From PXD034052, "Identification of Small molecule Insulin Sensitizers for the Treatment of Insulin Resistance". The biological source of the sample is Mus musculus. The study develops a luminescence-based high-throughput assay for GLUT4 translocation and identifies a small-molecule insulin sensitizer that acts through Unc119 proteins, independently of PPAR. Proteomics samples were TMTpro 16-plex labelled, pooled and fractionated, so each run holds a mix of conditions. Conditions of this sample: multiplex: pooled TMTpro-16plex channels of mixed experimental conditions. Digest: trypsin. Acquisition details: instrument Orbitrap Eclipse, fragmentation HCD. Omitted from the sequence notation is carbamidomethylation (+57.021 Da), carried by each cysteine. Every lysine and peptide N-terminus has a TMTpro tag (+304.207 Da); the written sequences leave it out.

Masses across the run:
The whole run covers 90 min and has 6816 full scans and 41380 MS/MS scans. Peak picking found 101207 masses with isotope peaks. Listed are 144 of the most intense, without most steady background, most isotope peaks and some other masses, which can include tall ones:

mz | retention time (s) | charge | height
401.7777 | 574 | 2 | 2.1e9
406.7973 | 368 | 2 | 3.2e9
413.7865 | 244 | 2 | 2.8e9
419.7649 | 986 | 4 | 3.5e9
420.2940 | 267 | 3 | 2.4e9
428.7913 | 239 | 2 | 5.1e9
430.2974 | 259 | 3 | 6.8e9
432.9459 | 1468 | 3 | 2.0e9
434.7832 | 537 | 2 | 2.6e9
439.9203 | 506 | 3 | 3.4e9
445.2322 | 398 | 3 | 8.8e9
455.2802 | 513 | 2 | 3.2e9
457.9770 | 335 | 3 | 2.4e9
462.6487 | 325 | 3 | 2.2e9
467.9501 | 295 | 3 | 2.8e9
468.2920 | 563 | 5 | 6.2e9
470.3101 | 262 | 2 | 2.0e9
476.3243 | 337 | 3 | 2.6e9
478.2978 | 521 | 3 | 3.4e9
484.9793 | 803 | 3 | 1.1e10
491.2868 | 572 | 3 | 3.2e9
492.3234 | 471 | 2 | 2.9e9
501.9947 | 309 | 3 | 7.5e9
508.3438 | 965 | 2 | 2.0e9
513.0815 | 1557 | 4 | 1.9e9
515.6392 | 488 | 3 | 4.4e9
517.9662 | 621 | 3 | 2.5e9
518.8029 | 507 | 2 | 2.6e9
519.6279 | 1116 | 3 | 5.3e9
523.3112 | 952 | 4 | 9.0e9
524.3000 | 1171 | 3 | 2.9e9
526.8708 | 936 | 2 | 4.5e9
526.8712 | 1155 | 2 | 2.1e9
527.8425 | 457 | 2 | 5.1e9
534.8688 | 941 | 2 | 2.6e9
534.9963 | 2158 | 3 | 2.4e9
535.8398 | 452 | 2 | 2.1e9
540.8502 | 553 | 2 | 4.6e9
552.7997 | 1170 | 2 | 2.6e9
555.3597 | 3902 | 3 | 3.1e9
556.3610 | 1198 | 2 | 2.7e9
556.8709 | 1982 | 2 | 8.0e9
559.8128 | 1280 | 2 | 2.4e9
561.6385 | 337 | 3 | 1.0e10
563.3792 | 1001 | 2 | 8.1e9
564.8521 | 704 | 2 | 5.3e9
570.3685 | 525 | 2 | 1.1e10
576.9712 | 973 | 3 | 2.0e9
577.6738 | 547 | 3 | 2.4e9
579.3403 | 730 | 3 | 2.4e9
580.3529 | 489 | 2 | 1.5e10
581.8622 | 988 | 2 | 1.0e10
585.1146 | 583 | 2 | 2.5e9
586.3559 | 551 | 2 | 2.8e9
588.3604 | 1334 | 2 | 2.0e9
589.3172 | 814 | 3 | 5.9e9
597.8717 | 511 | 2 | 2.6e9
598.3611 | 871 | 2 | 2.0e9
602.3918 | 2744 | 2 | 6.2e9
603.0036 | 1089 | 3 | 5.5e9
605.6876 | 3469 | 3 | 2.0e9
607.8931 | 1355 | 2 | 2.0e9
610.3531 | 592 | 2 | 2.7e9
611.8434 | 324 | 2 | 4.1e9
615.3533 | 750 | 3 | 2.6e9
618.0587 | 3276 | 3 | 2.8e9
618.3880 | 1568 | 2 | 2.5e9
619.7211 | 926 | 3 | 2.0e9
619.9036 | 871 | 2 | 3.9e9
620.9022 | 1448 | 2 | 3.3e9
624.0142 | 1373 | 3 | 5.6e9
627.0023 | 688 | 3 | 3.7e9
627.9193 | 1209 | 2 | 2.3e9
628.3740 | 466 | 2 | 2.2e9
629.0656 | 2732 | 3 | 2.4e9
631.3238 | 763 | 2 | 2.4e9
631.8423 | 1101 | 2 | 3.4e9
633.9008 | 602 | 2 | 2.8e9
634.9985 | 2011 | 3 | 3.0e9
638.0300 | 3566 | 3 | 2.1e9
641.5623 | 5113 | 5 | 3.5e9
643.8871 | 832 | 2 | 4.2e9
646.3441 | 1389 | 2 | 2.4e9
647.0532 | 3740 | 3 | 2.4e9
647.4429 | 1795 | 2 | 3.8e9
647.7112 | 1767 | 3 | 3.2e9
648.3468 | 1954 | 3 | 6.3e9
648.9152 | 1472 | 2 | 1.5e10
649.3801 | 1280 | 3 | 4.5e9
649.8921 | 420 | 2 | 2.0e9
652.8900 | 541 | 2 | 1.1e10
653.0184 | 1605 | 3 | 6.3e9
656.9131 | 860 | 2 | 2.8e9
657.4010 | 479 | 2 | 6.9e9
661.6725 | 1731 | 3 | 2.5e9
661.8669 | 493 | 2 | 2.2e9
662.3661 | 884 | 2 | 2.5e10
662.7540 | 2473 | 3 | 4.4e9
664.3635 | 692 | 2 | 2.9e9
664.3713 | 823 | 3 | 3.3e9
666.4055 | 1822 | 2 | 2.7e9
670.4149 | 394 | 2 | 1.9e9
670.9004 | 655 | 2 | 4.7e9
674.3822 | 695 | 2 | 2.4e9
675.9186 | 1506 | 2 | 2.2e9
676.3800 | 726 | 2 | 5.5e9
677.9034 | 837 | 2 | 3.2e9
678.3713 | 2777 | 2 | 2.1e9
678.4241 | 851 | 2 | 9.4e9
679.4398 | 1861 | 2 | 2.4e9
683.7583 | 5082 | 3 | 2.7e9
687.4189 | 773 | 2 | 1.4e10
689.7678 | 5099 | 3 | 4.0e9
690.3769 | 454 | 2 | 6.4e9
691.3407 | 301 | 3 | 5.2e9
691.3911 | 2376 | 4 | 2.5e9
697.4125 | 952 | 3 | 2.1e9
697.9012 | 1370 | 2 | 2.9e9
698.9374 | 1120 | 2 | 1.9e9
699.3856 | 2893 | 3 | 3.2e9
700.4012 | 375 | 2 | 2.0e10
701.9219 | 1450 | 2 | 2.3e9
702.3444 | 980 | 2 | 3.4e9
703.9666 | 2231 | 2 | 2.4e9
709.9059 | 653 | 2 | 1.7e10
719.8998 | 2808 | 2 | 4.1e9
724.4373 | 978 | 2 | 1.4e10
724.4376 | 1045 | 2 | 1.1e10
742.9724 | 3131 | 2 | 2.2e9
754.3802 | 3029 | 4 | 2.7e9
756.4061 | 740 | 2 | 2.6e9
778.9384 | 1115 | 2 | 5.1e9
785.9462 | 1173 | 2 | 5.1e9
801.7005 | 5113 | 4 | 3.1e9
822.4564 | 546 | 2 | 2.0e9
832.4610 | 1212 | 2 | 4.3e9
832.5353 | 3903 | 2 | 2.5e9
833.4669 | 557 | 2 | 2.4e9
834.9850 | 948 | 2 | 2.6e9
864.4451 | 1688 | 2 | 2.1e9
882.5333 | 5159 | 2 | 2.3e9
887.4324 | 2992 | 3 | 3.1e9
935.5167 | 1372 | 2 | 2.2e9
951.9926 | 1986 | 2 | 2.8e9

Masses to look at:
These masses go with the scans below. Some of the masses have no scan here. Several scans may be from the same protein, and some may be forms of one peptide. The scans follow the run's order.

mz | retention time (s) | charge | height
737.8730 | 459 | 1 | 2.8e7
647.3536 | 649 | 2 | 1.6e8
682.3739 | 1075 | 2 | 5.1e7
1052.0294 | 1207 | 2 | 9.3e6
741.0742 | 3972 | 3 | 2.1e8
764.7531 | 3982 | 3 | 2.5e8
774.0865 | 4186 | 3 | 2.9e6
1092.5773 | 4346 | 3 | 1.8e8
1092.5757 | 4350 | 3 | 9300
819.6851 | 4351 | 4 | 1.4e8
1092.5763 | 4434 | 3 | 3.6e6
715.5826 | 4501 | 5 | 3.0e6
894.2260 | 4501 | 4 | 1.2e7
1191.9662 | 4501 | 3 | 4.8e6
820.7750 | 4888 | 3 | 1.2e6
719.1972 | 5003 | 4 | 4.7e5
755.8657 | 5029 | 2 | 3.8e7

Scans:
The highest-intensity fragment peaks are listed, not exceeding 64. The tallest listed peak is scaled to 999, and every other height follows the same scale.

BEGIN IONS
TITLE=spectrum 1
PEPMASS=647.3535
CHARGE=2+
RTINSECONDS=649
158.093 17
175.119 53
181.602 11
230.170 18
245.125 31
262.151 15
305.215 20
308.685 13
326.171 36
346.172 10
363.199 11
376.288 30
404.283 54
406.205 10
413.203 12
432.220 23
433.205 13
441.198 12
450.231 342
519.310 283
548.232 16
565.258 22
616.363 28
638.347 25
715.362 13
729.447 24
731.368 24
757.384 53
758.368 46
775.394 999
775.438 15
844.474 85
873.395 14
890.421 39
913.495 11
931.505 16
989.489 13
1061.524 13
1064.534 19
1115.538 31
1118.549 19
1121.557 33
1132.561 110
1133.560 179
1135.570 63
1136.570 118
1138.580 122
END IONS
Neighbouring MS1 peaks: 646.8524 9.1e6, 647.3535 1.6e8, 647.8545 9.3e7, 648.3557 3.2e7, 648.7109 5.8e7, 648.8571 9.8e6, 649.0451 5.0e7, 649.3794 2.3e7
Fragment ions: {"175.119": "y_1 +R", "262.151": "y_2 +S", "363.199": "y_3 +T", "450.231": "y_4 +S", "565.258": "y_5 +D", "775.394": "y_7 +PL", "890.421": "y_8 +D", "404.283": "b_1 +V", "519.310": "b_2 +D", "616.363": "b_3 +P", "729.447": "b_4 +L", "844.474": "b_5 +D", "931.505": "b_6 +S", "158.093": "y_1-NH3", "245.125": "y_2-NH3", "346.172": "y_3-NH3", "432.220": "y_4-H2O", "433.205": "y_4-NH3", "548.232": "y_5-NH3", "757.384": "y_7-H2O", "758.368": "y_7-NH3", "873.395": "y_8-NH3", "913.495": "b_6-H2O", "376.288": "a_1", "638.347": "prec-H2O++", "326.171": "DPL internal", "413.203": "PLDS internal", "441.198": "DPLD internal", "305.215": "tag ion"}
Leading candidate: VDPLDSTSR
Posterior probability: 99%

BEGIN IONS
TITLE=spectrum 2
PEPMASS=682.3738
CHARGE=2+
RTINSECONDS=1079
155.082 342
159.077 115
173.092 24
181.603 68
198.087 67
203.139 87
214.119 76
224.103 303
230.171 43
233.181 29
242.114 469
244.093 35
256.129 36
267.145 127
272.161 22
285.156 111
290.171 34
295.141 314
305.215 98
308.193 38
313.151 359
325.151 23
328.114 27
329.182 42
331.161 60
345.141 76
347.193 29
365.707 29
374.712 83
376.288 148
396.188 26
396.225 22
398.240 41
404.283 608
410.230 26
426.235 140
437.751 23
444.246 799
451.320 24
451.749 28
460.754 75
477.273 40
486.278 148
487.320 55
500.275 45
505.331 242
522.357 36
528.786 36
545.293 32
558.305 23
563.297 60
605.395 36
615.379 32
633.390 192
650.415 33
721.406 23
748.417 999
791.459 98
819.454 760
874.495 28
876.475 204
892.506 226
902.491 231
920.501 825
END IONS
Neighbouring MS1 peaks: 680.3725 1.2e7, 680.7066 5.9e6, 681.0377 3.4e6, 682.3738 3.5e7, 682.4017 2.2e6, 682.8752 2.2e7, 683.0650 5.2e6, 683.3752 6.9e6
Fragment ions: {"203.139": "y_2 +AL", "290.171": "y_3 +S", "347.193": "y_4 +G", "444.246": "y_5 +P", "545.293": "y_6 +T", "404.283": "b_1 +V", "505.331": "b_2 +T", "633.390": "b_3 +Q", "748.417": "b_4 +D", "819.454": "b_5 +A", "920.501": "b_6 +T", "272.161": "y_3-H2O", "329.182": "y_4-H2O", "426.235": "y_5-H2O", "487.320": "b_2-H2O", "615.379": "b_3-H2O", "902.491": "b_6-H2O", "376.288": "a_1", "605.395": "a_3", "791.459": "a_5", "892.506": "a_6", "155.082": "PG internal", "159.077": "SA internal", "173.092": "AT internal", "224.103": "PGS-H2O internal", "242.114": "PGS internal", "244.093": "QD internal", "256.129": "TPG internal", "313.151": "PGSA internal", "345.141": "TQD internal", "305.215": "tag ion"}
Leading candidate: VTQDATPGSAL
Posterior probability: 99%

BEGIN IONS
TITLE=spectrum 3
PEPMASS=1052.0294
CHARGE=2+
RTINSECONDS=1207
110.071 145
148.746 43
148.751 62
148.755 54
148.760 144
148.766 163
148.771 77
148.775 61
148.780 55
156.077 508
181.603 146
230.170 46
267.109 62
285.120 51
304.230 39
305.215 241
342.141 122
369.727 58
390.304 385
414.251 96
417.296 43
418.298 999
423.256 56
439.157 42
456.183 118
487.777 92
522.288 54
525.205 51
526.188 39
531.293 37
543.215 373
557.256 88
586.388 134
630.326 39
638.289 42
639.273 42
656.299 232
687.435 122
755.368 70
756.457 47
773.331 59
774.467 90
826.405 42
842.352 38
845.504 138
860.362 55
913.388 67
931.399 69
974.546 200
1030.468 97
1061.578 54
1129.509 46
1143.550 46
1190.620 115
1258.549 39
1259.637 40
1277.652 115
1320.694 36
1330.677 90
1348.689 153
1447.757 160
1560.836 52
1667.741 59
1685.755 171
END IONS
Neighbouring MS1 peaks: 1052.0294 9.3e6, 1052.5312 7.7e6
Fragment ions: {"156.077": "y_1 +H", "285.120": "y_2 +E", "342.141": "y_3 +G", "456.183": "y_4 +N", "543.215": "y_5 +S", "656.299": "y_6 +I", "755.368": "y_7 +V", "826.405": "y_8 +A", "1129.509": "y_11 +SES", "1258.549": "y_12 +E", "1685.755": "y_17", "418.298": "b_1 +L", "586.388": "b_3 +PA", "687.435": "b_4 +T", "774.467": "b_5 +S", "845.504": "b_6 +A", "974.546": "b_7 +E", "1061.578": "b_8 +S", "1190.620": "b_9 +E", "1277.652": "b_10 +S", "1348.689": "b_11 +A", "1447.757": "b_12 +V", "1560.836": "b_13 +I", "267.109": "y_2-H2O", "439.157": "y_4-NH3", "525.205": "y_5-H2O", "526.188": "y_5-NH3", "638.289": "y_6-H2O", "639.273": "y_6-NH3", "1667.741": "y_17-H2O", "756.457": "b_5-H2O", "1259.637": "b_10-H2O", "1330.677": "b_11-H2O", "390.304": "a_1", "1320.694": "a_11", "557.256": "PATSAE internal", "110.071": "imm. H", "305.215": "tag ion"}
Leading candidate: LPATSAESESAVISNGEH
Posterior probability: 99%

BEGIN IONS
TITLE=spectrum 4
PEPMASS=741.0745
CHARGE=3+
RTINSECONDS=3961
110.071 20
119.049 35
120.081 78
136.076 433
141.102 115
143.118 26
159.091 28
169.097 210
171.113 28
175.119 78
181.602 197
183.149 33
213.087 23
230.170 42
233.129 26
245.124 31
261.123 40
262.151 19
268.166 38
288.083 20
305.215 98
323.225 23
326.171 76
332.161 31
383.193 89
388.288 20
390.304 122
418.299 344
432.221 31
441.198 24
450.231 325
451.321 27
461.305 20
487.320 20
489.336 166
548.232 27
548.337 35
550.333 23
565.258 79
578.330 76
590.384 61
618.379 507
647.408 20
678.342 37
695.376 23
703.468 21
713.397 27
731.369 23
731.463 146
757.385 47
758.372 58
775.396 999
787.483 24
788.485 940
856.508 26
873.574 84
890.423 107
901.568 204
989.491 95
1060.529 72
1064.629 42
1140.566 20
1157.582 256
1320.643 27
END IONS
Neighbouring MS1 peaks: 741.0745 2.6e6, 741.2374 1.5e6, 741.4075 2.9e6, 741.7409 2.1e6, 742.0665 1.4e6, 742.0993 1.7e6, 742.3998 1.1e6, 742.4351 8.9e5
Relative to scan 1, the neutral mass is about 927.51 Da heavier. The peaks in common include scan 1's y_1, y_2, y_4, y_5, y_7 and y_8.
Fragment ions: {"175.119": "y_1 +R", "262.151": "y_2 +S", "450.231": "y_4 +ST", "565.258": "y_5 +D", "678.342": "y_6 +L", "775.396": "y_7 +P", "890.423": "y_8 +D", "989.491": "y_9 +V", "1060.529": "y_10 +A", "1157.582": "y_11 +P", "1320.643": "y_12 +Y", "418.299": "b_1 +I", "489.336": "b_2 +A", "618.379": "b_3 +E", "731.463": "b_4 +L", "788.485": "b_5 +G", "901.568": "b_6 +I", "1064.629": "b_7 +Y", "245.124": "y_2-NH3", "432.221": "y_4-H2O", "548.232": "y_5-NH3", "757.385": "y_7-H2O", "758.372": "y_7-NH3", "390.304": "a_1", "590.384": "a_3", "703.468": "a_4", "873.574": "a_6", "141.102": "PA-CO internal", "143.118": "LG-CO internal", "169.097": "PA internal", "171.113": "LG internal", "213.087": "DP internal", "233.129": "YP-CO internal", "261.123": "YP internal", "268.166": "PAV internal", "326.171": "DPL internal", "332.161": "YPA internal", "383.193": "PAVD internal", "441.198": "DPLD internal", "136.076": "imm. Y", "305.215": "tag ion"}
Leading candidate: IAELGIYPAVDPLDSTSR
Posterior probability: 99%

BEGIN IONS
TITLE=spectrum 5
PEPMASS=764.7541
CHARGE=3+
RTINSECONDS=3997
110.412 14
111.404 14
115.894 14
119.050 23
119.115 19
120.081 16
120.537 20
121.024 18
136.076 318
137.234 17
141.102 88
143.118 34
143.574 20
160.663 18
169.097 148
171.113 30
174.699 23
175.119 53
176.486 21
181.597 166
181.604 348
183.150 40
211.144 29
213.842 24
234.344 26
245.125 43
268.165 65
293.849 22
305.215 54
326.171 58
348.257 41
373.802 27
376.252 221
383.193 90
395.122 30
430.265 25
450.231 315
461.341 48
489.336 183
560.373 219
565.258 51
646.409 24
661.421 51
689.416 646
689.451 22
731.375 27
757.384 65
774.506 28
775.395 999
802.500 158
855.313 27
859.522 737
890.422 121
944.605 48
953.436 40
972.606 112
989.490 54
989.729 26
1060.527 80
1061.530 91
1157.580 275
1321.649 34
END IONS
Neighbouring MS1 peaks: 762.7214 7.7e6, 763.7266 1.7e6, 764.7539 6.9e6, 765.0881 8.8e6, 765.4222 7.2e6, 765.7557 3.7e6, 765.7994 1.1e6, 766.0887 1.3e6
Against scan 4, this peptide measures about 71.04 Da heavier. Recurring here: scan 4's y_1, y_4, y_5, y_7, y_8, y_9, y_10 and y_11. Moved by the same mass: that scan's b_1 to 489.336 (b_2 here), b_2 to 560.373 (b_3 here), b_3 to 689.416 (b_4 here), b_4 to 802.500 (b_5 here), b_5 to 859.522 (b_6 here).
Fragment ions: {"175.119": "y_1 +R", "450.231": "y_4 +STS", "565.258": "y_5 +D", "775.395": "y_7 +PL", "890.422": "y_8 +D", "989.490": "y_9 +V", "1060.527": "y_10 +A", "1157.580": "y_11 +P", "376.252": "b_1 +A", "489.336": "b_2 +I", "560.373": "b_3 +A", "689.416": "b_4 +E", "802.500": "b_5 +L", "859.522": "b_6 +G", "972.606": "b_7 +I", "245.125": "y_2-NH3", "757.384": "y_7-H2O", "348.257": "a_1", "461.341": "a_2", "661.421": "a_4", "774.506": "a_5", "944.605": "a_7", "141.102": "PA-CO internal", "143.118": "LG-CO internal", "169.097": "PA internal", "171.113": "LG internal", "183.150": "PL-CO internal", "211.144": "PL internal", "268.165": "PAV internal", "326.171": "DPL internal", "383.193": "PAVD internal", "136.076": "imm. Y", "305.215": "tag ion", "1061.530": "y_10 13C"}
Leading candidate: AIAELGIYPAVDPLDSTSR
Posterior probability: 99%

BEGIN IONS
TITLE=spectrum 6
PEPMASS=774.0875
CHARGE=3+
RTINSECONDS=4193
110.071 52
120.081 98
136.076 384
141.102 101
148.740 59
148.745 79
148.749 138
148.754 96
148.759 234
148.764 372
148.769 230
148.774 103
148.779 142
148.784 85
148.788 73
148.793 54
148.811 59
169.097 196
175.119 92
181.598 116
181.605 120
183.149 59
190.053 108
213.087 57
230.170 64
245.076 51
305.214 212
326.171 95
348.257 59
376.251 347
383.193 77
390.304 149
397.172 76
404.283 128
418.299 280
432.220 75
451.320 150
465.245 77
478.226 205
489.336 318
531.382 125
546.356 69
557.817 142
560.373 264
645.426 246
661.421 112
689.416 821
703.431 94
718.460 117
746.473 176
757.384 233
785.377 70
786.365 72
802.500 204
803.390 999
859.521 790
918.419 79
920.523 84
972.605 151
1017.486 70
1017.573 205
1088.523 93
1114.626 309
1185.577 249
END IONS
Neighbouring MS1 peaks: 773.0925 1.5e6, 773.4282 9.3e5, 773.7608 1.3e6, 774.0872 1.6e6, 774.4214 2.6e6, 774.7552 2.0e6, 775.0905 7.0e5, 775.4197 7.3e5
Fragment ions: {"175.119": "y_1 +R", "478.226": "y_4 +STS(fo)", "803.390": "y_7 +PLD", "918.419": "y_8 +D", "1017.486": "y_9 +V", "1088.523": "y_10 +A", "1185.577": "y_11 +P", "376.251": "b_1 +A", "489.336": "b_2 +I", "560.373": "b_3 +A", "689.416": "b_4 +E", "802.500": "b_5 +L", "859.521": "b_6 +G", "972.605": "b_7 +I", "785.377": "y_7-H2O", "786.365": "y_7-NH3", "348.257": "a_1", "661.421": "a_4", "141.102": "PA-CO internal", "169.097": "PA internal", "213.087": "DP internal", "326.171": "DPL internal", "383.193": "PAVD internal", "136.076": "imm. Y", "305.214": "tag ion"}
Leading candidate: AIAELGIYPAVDPLDSTS(fo)R
Posterior probability: 35%
Lower-ranked matches: AIAELGIYPAVDPLDS(fo)TSR, probability 35%; AIAELGIYPAVDPLDST(fo)SR, probability 15%
The fragments leave the site open.

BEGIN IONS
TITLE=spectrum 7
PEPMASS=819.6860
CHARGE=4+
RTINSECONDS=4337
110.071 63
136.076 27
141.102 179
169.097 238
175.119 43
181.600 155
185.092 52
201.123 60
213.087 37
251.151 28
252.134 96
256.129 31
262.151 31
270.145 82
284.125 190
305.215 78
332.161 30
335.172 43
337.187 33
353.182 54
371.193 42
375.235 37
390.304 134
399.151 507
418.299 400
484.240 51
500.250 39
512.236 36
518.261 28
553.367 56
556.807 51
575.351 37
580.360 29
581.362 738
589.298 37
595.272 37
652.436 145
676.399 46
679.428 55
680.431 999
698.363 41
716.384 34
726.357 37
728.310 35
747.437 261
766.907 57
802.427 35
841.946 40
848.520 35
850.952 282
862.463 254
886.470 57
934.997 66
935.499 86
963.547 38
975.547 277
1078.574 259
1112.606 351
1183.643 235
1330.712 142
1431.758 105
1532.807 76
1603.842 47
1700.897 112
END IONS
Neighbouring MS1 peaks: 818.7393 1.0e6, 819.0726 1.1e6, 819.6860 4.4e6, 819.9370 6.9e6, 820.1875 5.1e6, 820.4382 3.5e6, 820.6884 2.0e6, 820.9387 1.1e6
Fragment ions: {"175.119": "y_1 +R", "262.151": "y_2 +S", "375.235": "y_3 +L", "575.351": "y_5 +TV", "676.399": "y_6 +T", "747.437": "y_7 +A", "862.463": "y_8 +D", "975.547": "y_9 +L", "1112.606": "y_10 +H", "556.807": "y_10++", "1183.643": "y_11 +A", "1330.712": "y_12 +F", "1431.758": "y_13 +T", "716.384": "y_13++", "1532.807": "y_14 +T", "766.907": "y_14++", "1603.842": "y_15 +A", "802.427": "y_15++", "1700.897": "y_16 +P", "850.952": "y_16++", "886.470": "y_17++ +A", "934.997": "y_18++ +P", "418.299": "b_1 +I", "581.362": "b_2 +Y", "680.431": "b_3 +V", "848.520": "b_5 +PA", "963.547": "b_6 +D", "1078.574": "b_7 +D", "841.946": "y_16-H2O++", "390.304": "a_1", "553.367": "a_2", "652.436": "a_3", "141.102": "PA-CO internal", "169.097": "PA internal", "185.092": "DP-CO internal", "201.123": "TV internal", "213.087": "DP internal", "251.151": "HL internal", "252.134": "PAT-H2O internal", "270.145": "PAT internal", "284.125": "PAD internal", "337.187": "PAPA internal", "371.193": "PATT internal", "399.151": "PADD internal", "512.236": "PADDL internal", "518.261": "PATTF internal", "589.298": "PATTFA internal", "110.071": "imm. H", "136.076": "imm. Y", "305.215": "tag ion", "935.499": "y_18++ 13C"}
Leading candidate: IYVPADDLTDPAPATTFAHLDATTVLSR
Posterior probability: 99%

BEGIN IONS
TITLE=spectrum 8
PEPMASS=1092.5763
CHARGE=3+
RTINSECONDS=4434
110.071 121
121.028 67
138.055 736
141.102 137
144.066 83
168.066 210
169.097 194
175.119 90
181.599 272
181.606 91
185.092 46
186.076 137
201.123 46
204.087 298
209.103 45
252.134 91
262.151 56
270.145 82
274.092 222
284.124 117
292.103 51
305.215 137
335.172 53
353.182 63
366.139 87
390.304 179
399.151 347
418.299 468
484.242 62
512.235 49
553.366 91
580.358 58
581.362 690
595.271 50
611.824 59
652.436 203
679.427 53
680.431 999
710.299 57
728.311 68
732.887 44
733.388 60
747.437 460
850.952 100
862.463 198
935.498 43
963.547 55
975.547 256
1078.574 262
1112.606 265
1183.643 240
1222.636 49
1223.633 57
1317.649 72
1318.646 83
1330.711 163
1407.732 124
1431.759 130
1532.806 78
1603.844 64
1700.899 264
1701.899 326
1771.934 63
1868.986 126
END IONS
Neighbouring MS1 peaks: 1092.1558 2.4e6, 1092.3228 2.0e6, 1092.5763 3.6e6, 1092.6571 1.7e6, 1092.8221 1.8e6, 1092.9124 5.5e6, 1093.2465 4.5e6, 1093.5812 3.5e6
The same neutral mass as scan 7, at another charge, but 2 min later. The peaks in common include that scan's y_10, y_11, y_12, y_13, y_14, y_15, y_16 and y_16++.
Fragment ions: {"175.119": "y_1 +R", "262.151": "y_2 +S", "747.437": "y_7", "862.463": "y_8 +D", "975.547": "y_9 +L", "1112.606": "y_10 +H", "1183.643": "y_11 +A", "1330.711": "y_12 +F", "1431.759": "y_13 +T", "1532.806": "y_14 +T", "1603.844": "y_15 +A", "1700.899": "y_16 +P", "850.952": "y_16++", "1771.934": "y_17 +A", "1868.986": "y_18 +P", "418.299": "b_1 +I", "581.362": "b_2 +Y", "680.431": "b_3 +V", "963.547": "b_6 +PAD", "1078.574": "b_7 +D", "1407.732": "b_10 +LTD", "390.304": "a_1", "553.366": "a_2", "652.436": "a_3", "141.102": "PA-CO internal", "169.097": "PA internal", "201.123": "TV internal", "209.103": "AH internal", "252.134": "PAT-H2O internal", "270.145": "PAT internal", "284.124": "PAD internal", "399.151": "PADD internal", "512.235": "PADDL internal", "110.071": "imm. H", "305.215": "tag ion", "1701.899": "y_16 13C"}
Leading candidate: IYVPADDLTDPAPATTFAHLDATTVLSR
Posterior probability: 99%

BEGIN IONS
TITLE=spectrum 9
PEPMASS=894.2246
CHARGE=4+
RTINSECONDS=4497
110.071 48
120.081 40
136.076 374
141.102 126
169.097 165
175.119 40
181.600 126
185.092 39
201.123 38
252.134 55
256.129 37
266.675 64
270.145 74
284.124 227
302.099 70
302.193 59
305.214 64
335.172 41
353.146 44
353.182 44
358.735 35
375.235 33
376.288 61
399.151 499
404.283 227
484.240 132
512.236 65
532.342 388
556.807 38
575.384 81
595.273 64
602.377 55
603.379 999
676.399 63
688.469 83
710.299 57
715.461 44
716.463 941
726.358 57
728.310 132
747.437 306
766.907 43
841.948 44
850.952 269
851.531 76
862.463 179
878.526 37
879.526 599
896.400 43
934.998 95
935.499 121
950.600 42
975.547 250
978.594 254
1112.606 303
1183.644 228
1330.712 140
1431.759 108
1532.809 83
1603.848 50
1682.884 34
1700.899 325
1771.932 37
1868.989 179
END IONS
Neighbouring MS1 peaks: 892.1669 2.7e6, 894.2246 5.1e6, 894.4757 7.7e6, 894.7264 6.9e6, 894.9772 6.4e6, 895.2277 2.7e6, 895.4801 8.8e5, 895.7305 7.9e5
Against scan 7, this peptide measures about 298.15 Da heavier. Shared peaks include scan 7's y_12, y_13, y_14, y_14++, y_15, y_16, y_16++ and y_18++. Shifted by that mass: that scan's b_1 to 716.463 (b_4 here), b_2 to 879.526 (b_5 here), b_3 to 978.594 (b_6 here).
Fragment ions: {"175.119": "y_1 +R", "375.235": "y_3 +LS", "676.399": "y_6 +TTV", "747.437": "y_7 +A", "862.463": "y_8 +D", "975.547": "y_9 +L", "1112.606": "y_10 +H", "556.807": "y_10++", "1183.644": "y_11 +A", "1330.712": "y_12 +F", "1431.759": "y_13 +T", "1532.809": "y_14 +T", "766.907": "y_14++", "1603.848": "y_15 +A", "1700.899": "y_16 +P", "850.952": "y_16++", "1771.932": "y_17 +A", "1868.989": "y_18 +P", "934.998": "y_18++", "404.283": "b_1 +V", "532.342": "b_2 +Q", "603.379": "b_3 +A", "716.463": "b_4 +I", "879.526": "b_5 +Y", "978.594": "b_6 +V", "1682.884": "y_16-H2O", "841.948": "y_16-H2O++", "376.288": "a_1", "575.384": "a_3", "688.469": "a_4", "851.531": "a_5", "950.600": "a_6", "141.102": "PA-CO internal", "169.097": "PA internal", "201.123": "TV internal", "252.134": "PAT-H2O internal", "270.145": "PAT internal", "284.124": "PAD internal", "302.099": "ADD internal", "399.151": "PADD internal", "512.236": "PADDL internal", "110.071": "imm. H", "120.081": "imm. F", "136.076": "imm. Y", "305.214": "tag ion", "935.499": "y_18++ 13C"}
Leading candidate: VQAIYVPADDLTDPAPATTFAHLDATTVLSR
Posterior probability: 99%

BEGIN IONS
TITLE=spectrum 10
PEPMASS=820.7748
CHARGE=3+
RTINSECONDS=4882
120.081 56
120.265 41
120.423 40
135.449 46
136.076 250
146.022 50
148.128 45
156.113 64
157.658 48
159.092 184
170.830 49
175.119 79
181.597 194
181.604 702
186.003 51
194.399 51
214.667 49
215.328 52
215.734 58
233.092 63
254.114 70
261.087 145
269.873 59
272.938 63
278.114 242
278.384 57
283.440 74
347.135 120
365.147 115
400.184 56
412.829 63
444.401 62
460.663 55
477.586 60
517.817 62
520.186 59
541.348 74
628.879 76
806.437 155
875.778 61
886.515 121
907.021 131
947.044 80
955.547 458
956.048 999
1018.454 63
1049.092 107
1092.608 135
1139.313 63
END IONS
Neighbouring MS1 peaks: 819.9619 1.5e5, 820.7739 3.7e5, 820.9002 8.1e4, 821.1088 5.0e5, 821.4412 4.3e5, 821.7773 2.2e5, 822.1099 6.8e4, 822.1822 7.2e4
Fragment ions: none made
Leading candidate: not identified

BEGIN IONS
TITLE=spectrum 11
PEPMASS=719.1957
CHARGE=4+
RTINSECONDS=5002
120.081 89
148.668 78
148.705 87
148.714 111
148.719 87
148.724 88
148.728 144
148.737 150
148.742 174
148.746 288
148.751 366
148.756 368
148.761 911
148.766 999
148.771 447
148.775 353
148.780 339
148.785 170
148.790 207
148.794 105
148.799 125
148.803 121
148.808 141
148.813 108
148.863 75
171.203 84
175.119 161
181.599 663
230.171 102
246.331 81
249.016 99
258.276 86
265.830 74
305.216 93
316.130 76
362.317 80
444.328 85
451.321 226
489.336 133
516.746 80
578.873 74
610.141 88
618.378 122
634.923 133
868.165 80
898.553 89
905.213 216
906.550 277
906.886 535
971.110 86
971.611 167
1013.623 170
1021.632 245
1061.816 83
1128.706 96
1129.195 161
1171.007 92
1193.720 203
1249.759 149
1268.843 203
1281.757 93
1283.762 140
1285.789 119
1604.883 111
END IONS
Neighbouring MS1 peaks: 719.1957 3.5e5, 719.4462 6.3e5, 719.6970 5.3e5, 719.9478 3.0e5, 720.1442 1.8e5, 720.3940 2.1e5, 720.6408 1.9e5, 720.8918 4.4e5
Fragment ions: {"175.119": "y_1 +R", "1268.843": "y_9", "634.923": "y_9++", "971.110": "y_15++", "1021.632": "y_16++ +T", "1128.706": "y_18++ +TL", "1249.759": "y_20++ +LE", "489.336": "b_2 +AL", "618.378": "b_3 +E", "120.081": "imm. F", "305.216": "tag ion", "971.611": "y_15++ 13C"}
Leading candidate: ALETLTGALFQRPPLIAAVKR
Posterior probability: 90%

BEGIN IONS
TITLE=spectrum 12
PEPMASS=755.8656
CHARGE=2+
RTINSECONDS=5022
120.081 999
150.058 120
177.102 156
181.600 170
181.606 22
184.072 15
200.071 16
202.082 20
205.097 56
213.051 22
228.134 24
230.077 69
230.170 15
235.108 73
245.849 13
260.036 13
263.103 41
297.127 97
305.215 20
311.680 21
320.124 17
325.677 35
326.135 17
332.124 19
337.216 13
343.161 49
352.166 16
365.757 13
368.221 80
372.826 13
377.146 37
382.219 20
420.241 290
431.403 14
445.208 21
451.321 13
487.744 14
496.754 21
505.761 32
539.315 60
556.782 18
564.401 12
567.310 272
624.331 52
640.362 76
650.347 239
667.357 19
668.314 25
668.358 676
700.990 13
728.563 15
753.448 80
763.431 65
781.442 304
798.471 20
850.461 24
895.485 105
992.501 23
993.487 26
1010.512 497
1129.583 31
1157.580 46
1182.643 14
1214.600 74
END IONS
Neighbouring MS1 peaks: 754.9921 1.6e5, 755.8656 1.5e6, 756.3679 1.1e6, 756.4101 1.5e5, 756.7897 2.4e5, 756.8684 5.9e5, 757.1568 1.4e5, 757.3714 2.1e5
Fragment ions: {"150.058": "y_1 +M", "297.127": "y_2 +F", "420.241": "b_1 +D", "567.310": "b_2 +F", "668.358": "b_3 +T", "781.442": "b_4 +L", "895.485": "b_5 +N", "1010.512": "b_6 +D", "1157.580": "b_7 +F", "1214.600": "b_8 +G", "650.347": "b_3-H2O", "763.431": "b_4-H2O", "992.501": "b_6-H2O", "993.487": "b_6-NH3", "539.315": "a_2", "640.362": "a_3", "753.448": "a_4", "1129.583": "a_7", "177.102": "FG-CO internal", "202.082": "ND-CO internal", "205.097": "FG internal", "228.134": "LN internal", "230.077": "ND internal", "235.108": "DF-CO internal", "263.103": "DF internal", "320.124": "DFG internal", "343.161": "LND internal", "352.166": "FGF internal", "377.146": "NDF internal", "120.081": "imm. F", "305.215": "tag ion"}
Leading candidate: DFTLNDFGFM
Posterior probability: 99%

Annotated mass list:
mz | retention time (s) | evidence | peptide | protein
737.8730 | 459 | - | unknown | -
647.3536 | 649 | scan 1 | VDPLDSTSR | Atp5f1b
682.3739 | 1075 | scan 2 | VTQDATPGSAL | Hmgcs1
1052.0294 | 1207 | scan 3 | LPATSAESESAVISNGEH | Hmgcs1
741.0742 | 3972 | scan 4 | IAELGIYPAVDPLDSTSR | Atp5f1b
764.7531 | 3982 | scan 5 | AIAELGIYPAVDPLDSTSR | Atp5f1b
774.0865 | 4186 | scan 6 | AIAELGIYPAVDPLDSTS(fo)R (site uncertain) | Atp5f1b
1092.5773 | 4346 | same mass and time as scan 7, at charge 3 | IYVPADDLTDPAPATTFAHLDATTVLSR | Atp5f1b
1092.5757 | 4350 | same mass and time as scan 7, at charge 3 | IYVPADDLTDPAPATTFAHLDATTVLSR | Atp5f1b
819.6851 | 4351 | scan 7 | IYVPADDLTDPAPATTFAHLDATTVLSR | Atp5f1b
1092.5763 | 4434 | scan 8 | IYVPADDLTDPAPATTFAHLDATTVLSR | Atp5f1b
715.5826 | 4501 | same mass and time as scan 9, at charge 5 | VQAIYVPADDLTDPAPATTFAHLDATTVLSR | Atp5f1b
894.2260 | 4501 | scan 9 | VQAIYVPADDLTDPAPATTFAHLDATTVLSR | Atp5f1b
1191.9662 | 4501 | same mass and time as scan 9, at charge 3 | VQAIYVPADDLTDPAPATTFAHLDATTVLSR | Atp5f1b
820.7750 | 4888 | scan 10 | unknown | -
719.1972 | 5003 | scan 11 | ALETLTGALFQRPPLIAAVKR | Dkc1
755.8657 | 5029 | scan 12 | DFTLNDFGFM | Hmgcs1

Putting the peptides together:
- Scans 1, 4, 5, 6, 7, 8 and 9: 5 peptides of ATP synthase F(1) complex catalytic subunit beta, mitochondrial (Atp5f1b, P56480). These scans cover residues 357-406 of its 529 residues.
- Scans 2, 3 and 12: 3 peptides of Hydroxymethylglutaryl-CoA synthase, cytoplasmic (Hmgcs1, Q8JZK9). These scans cover residues 252-261, 388-398 and 503-520 of its 520 residues.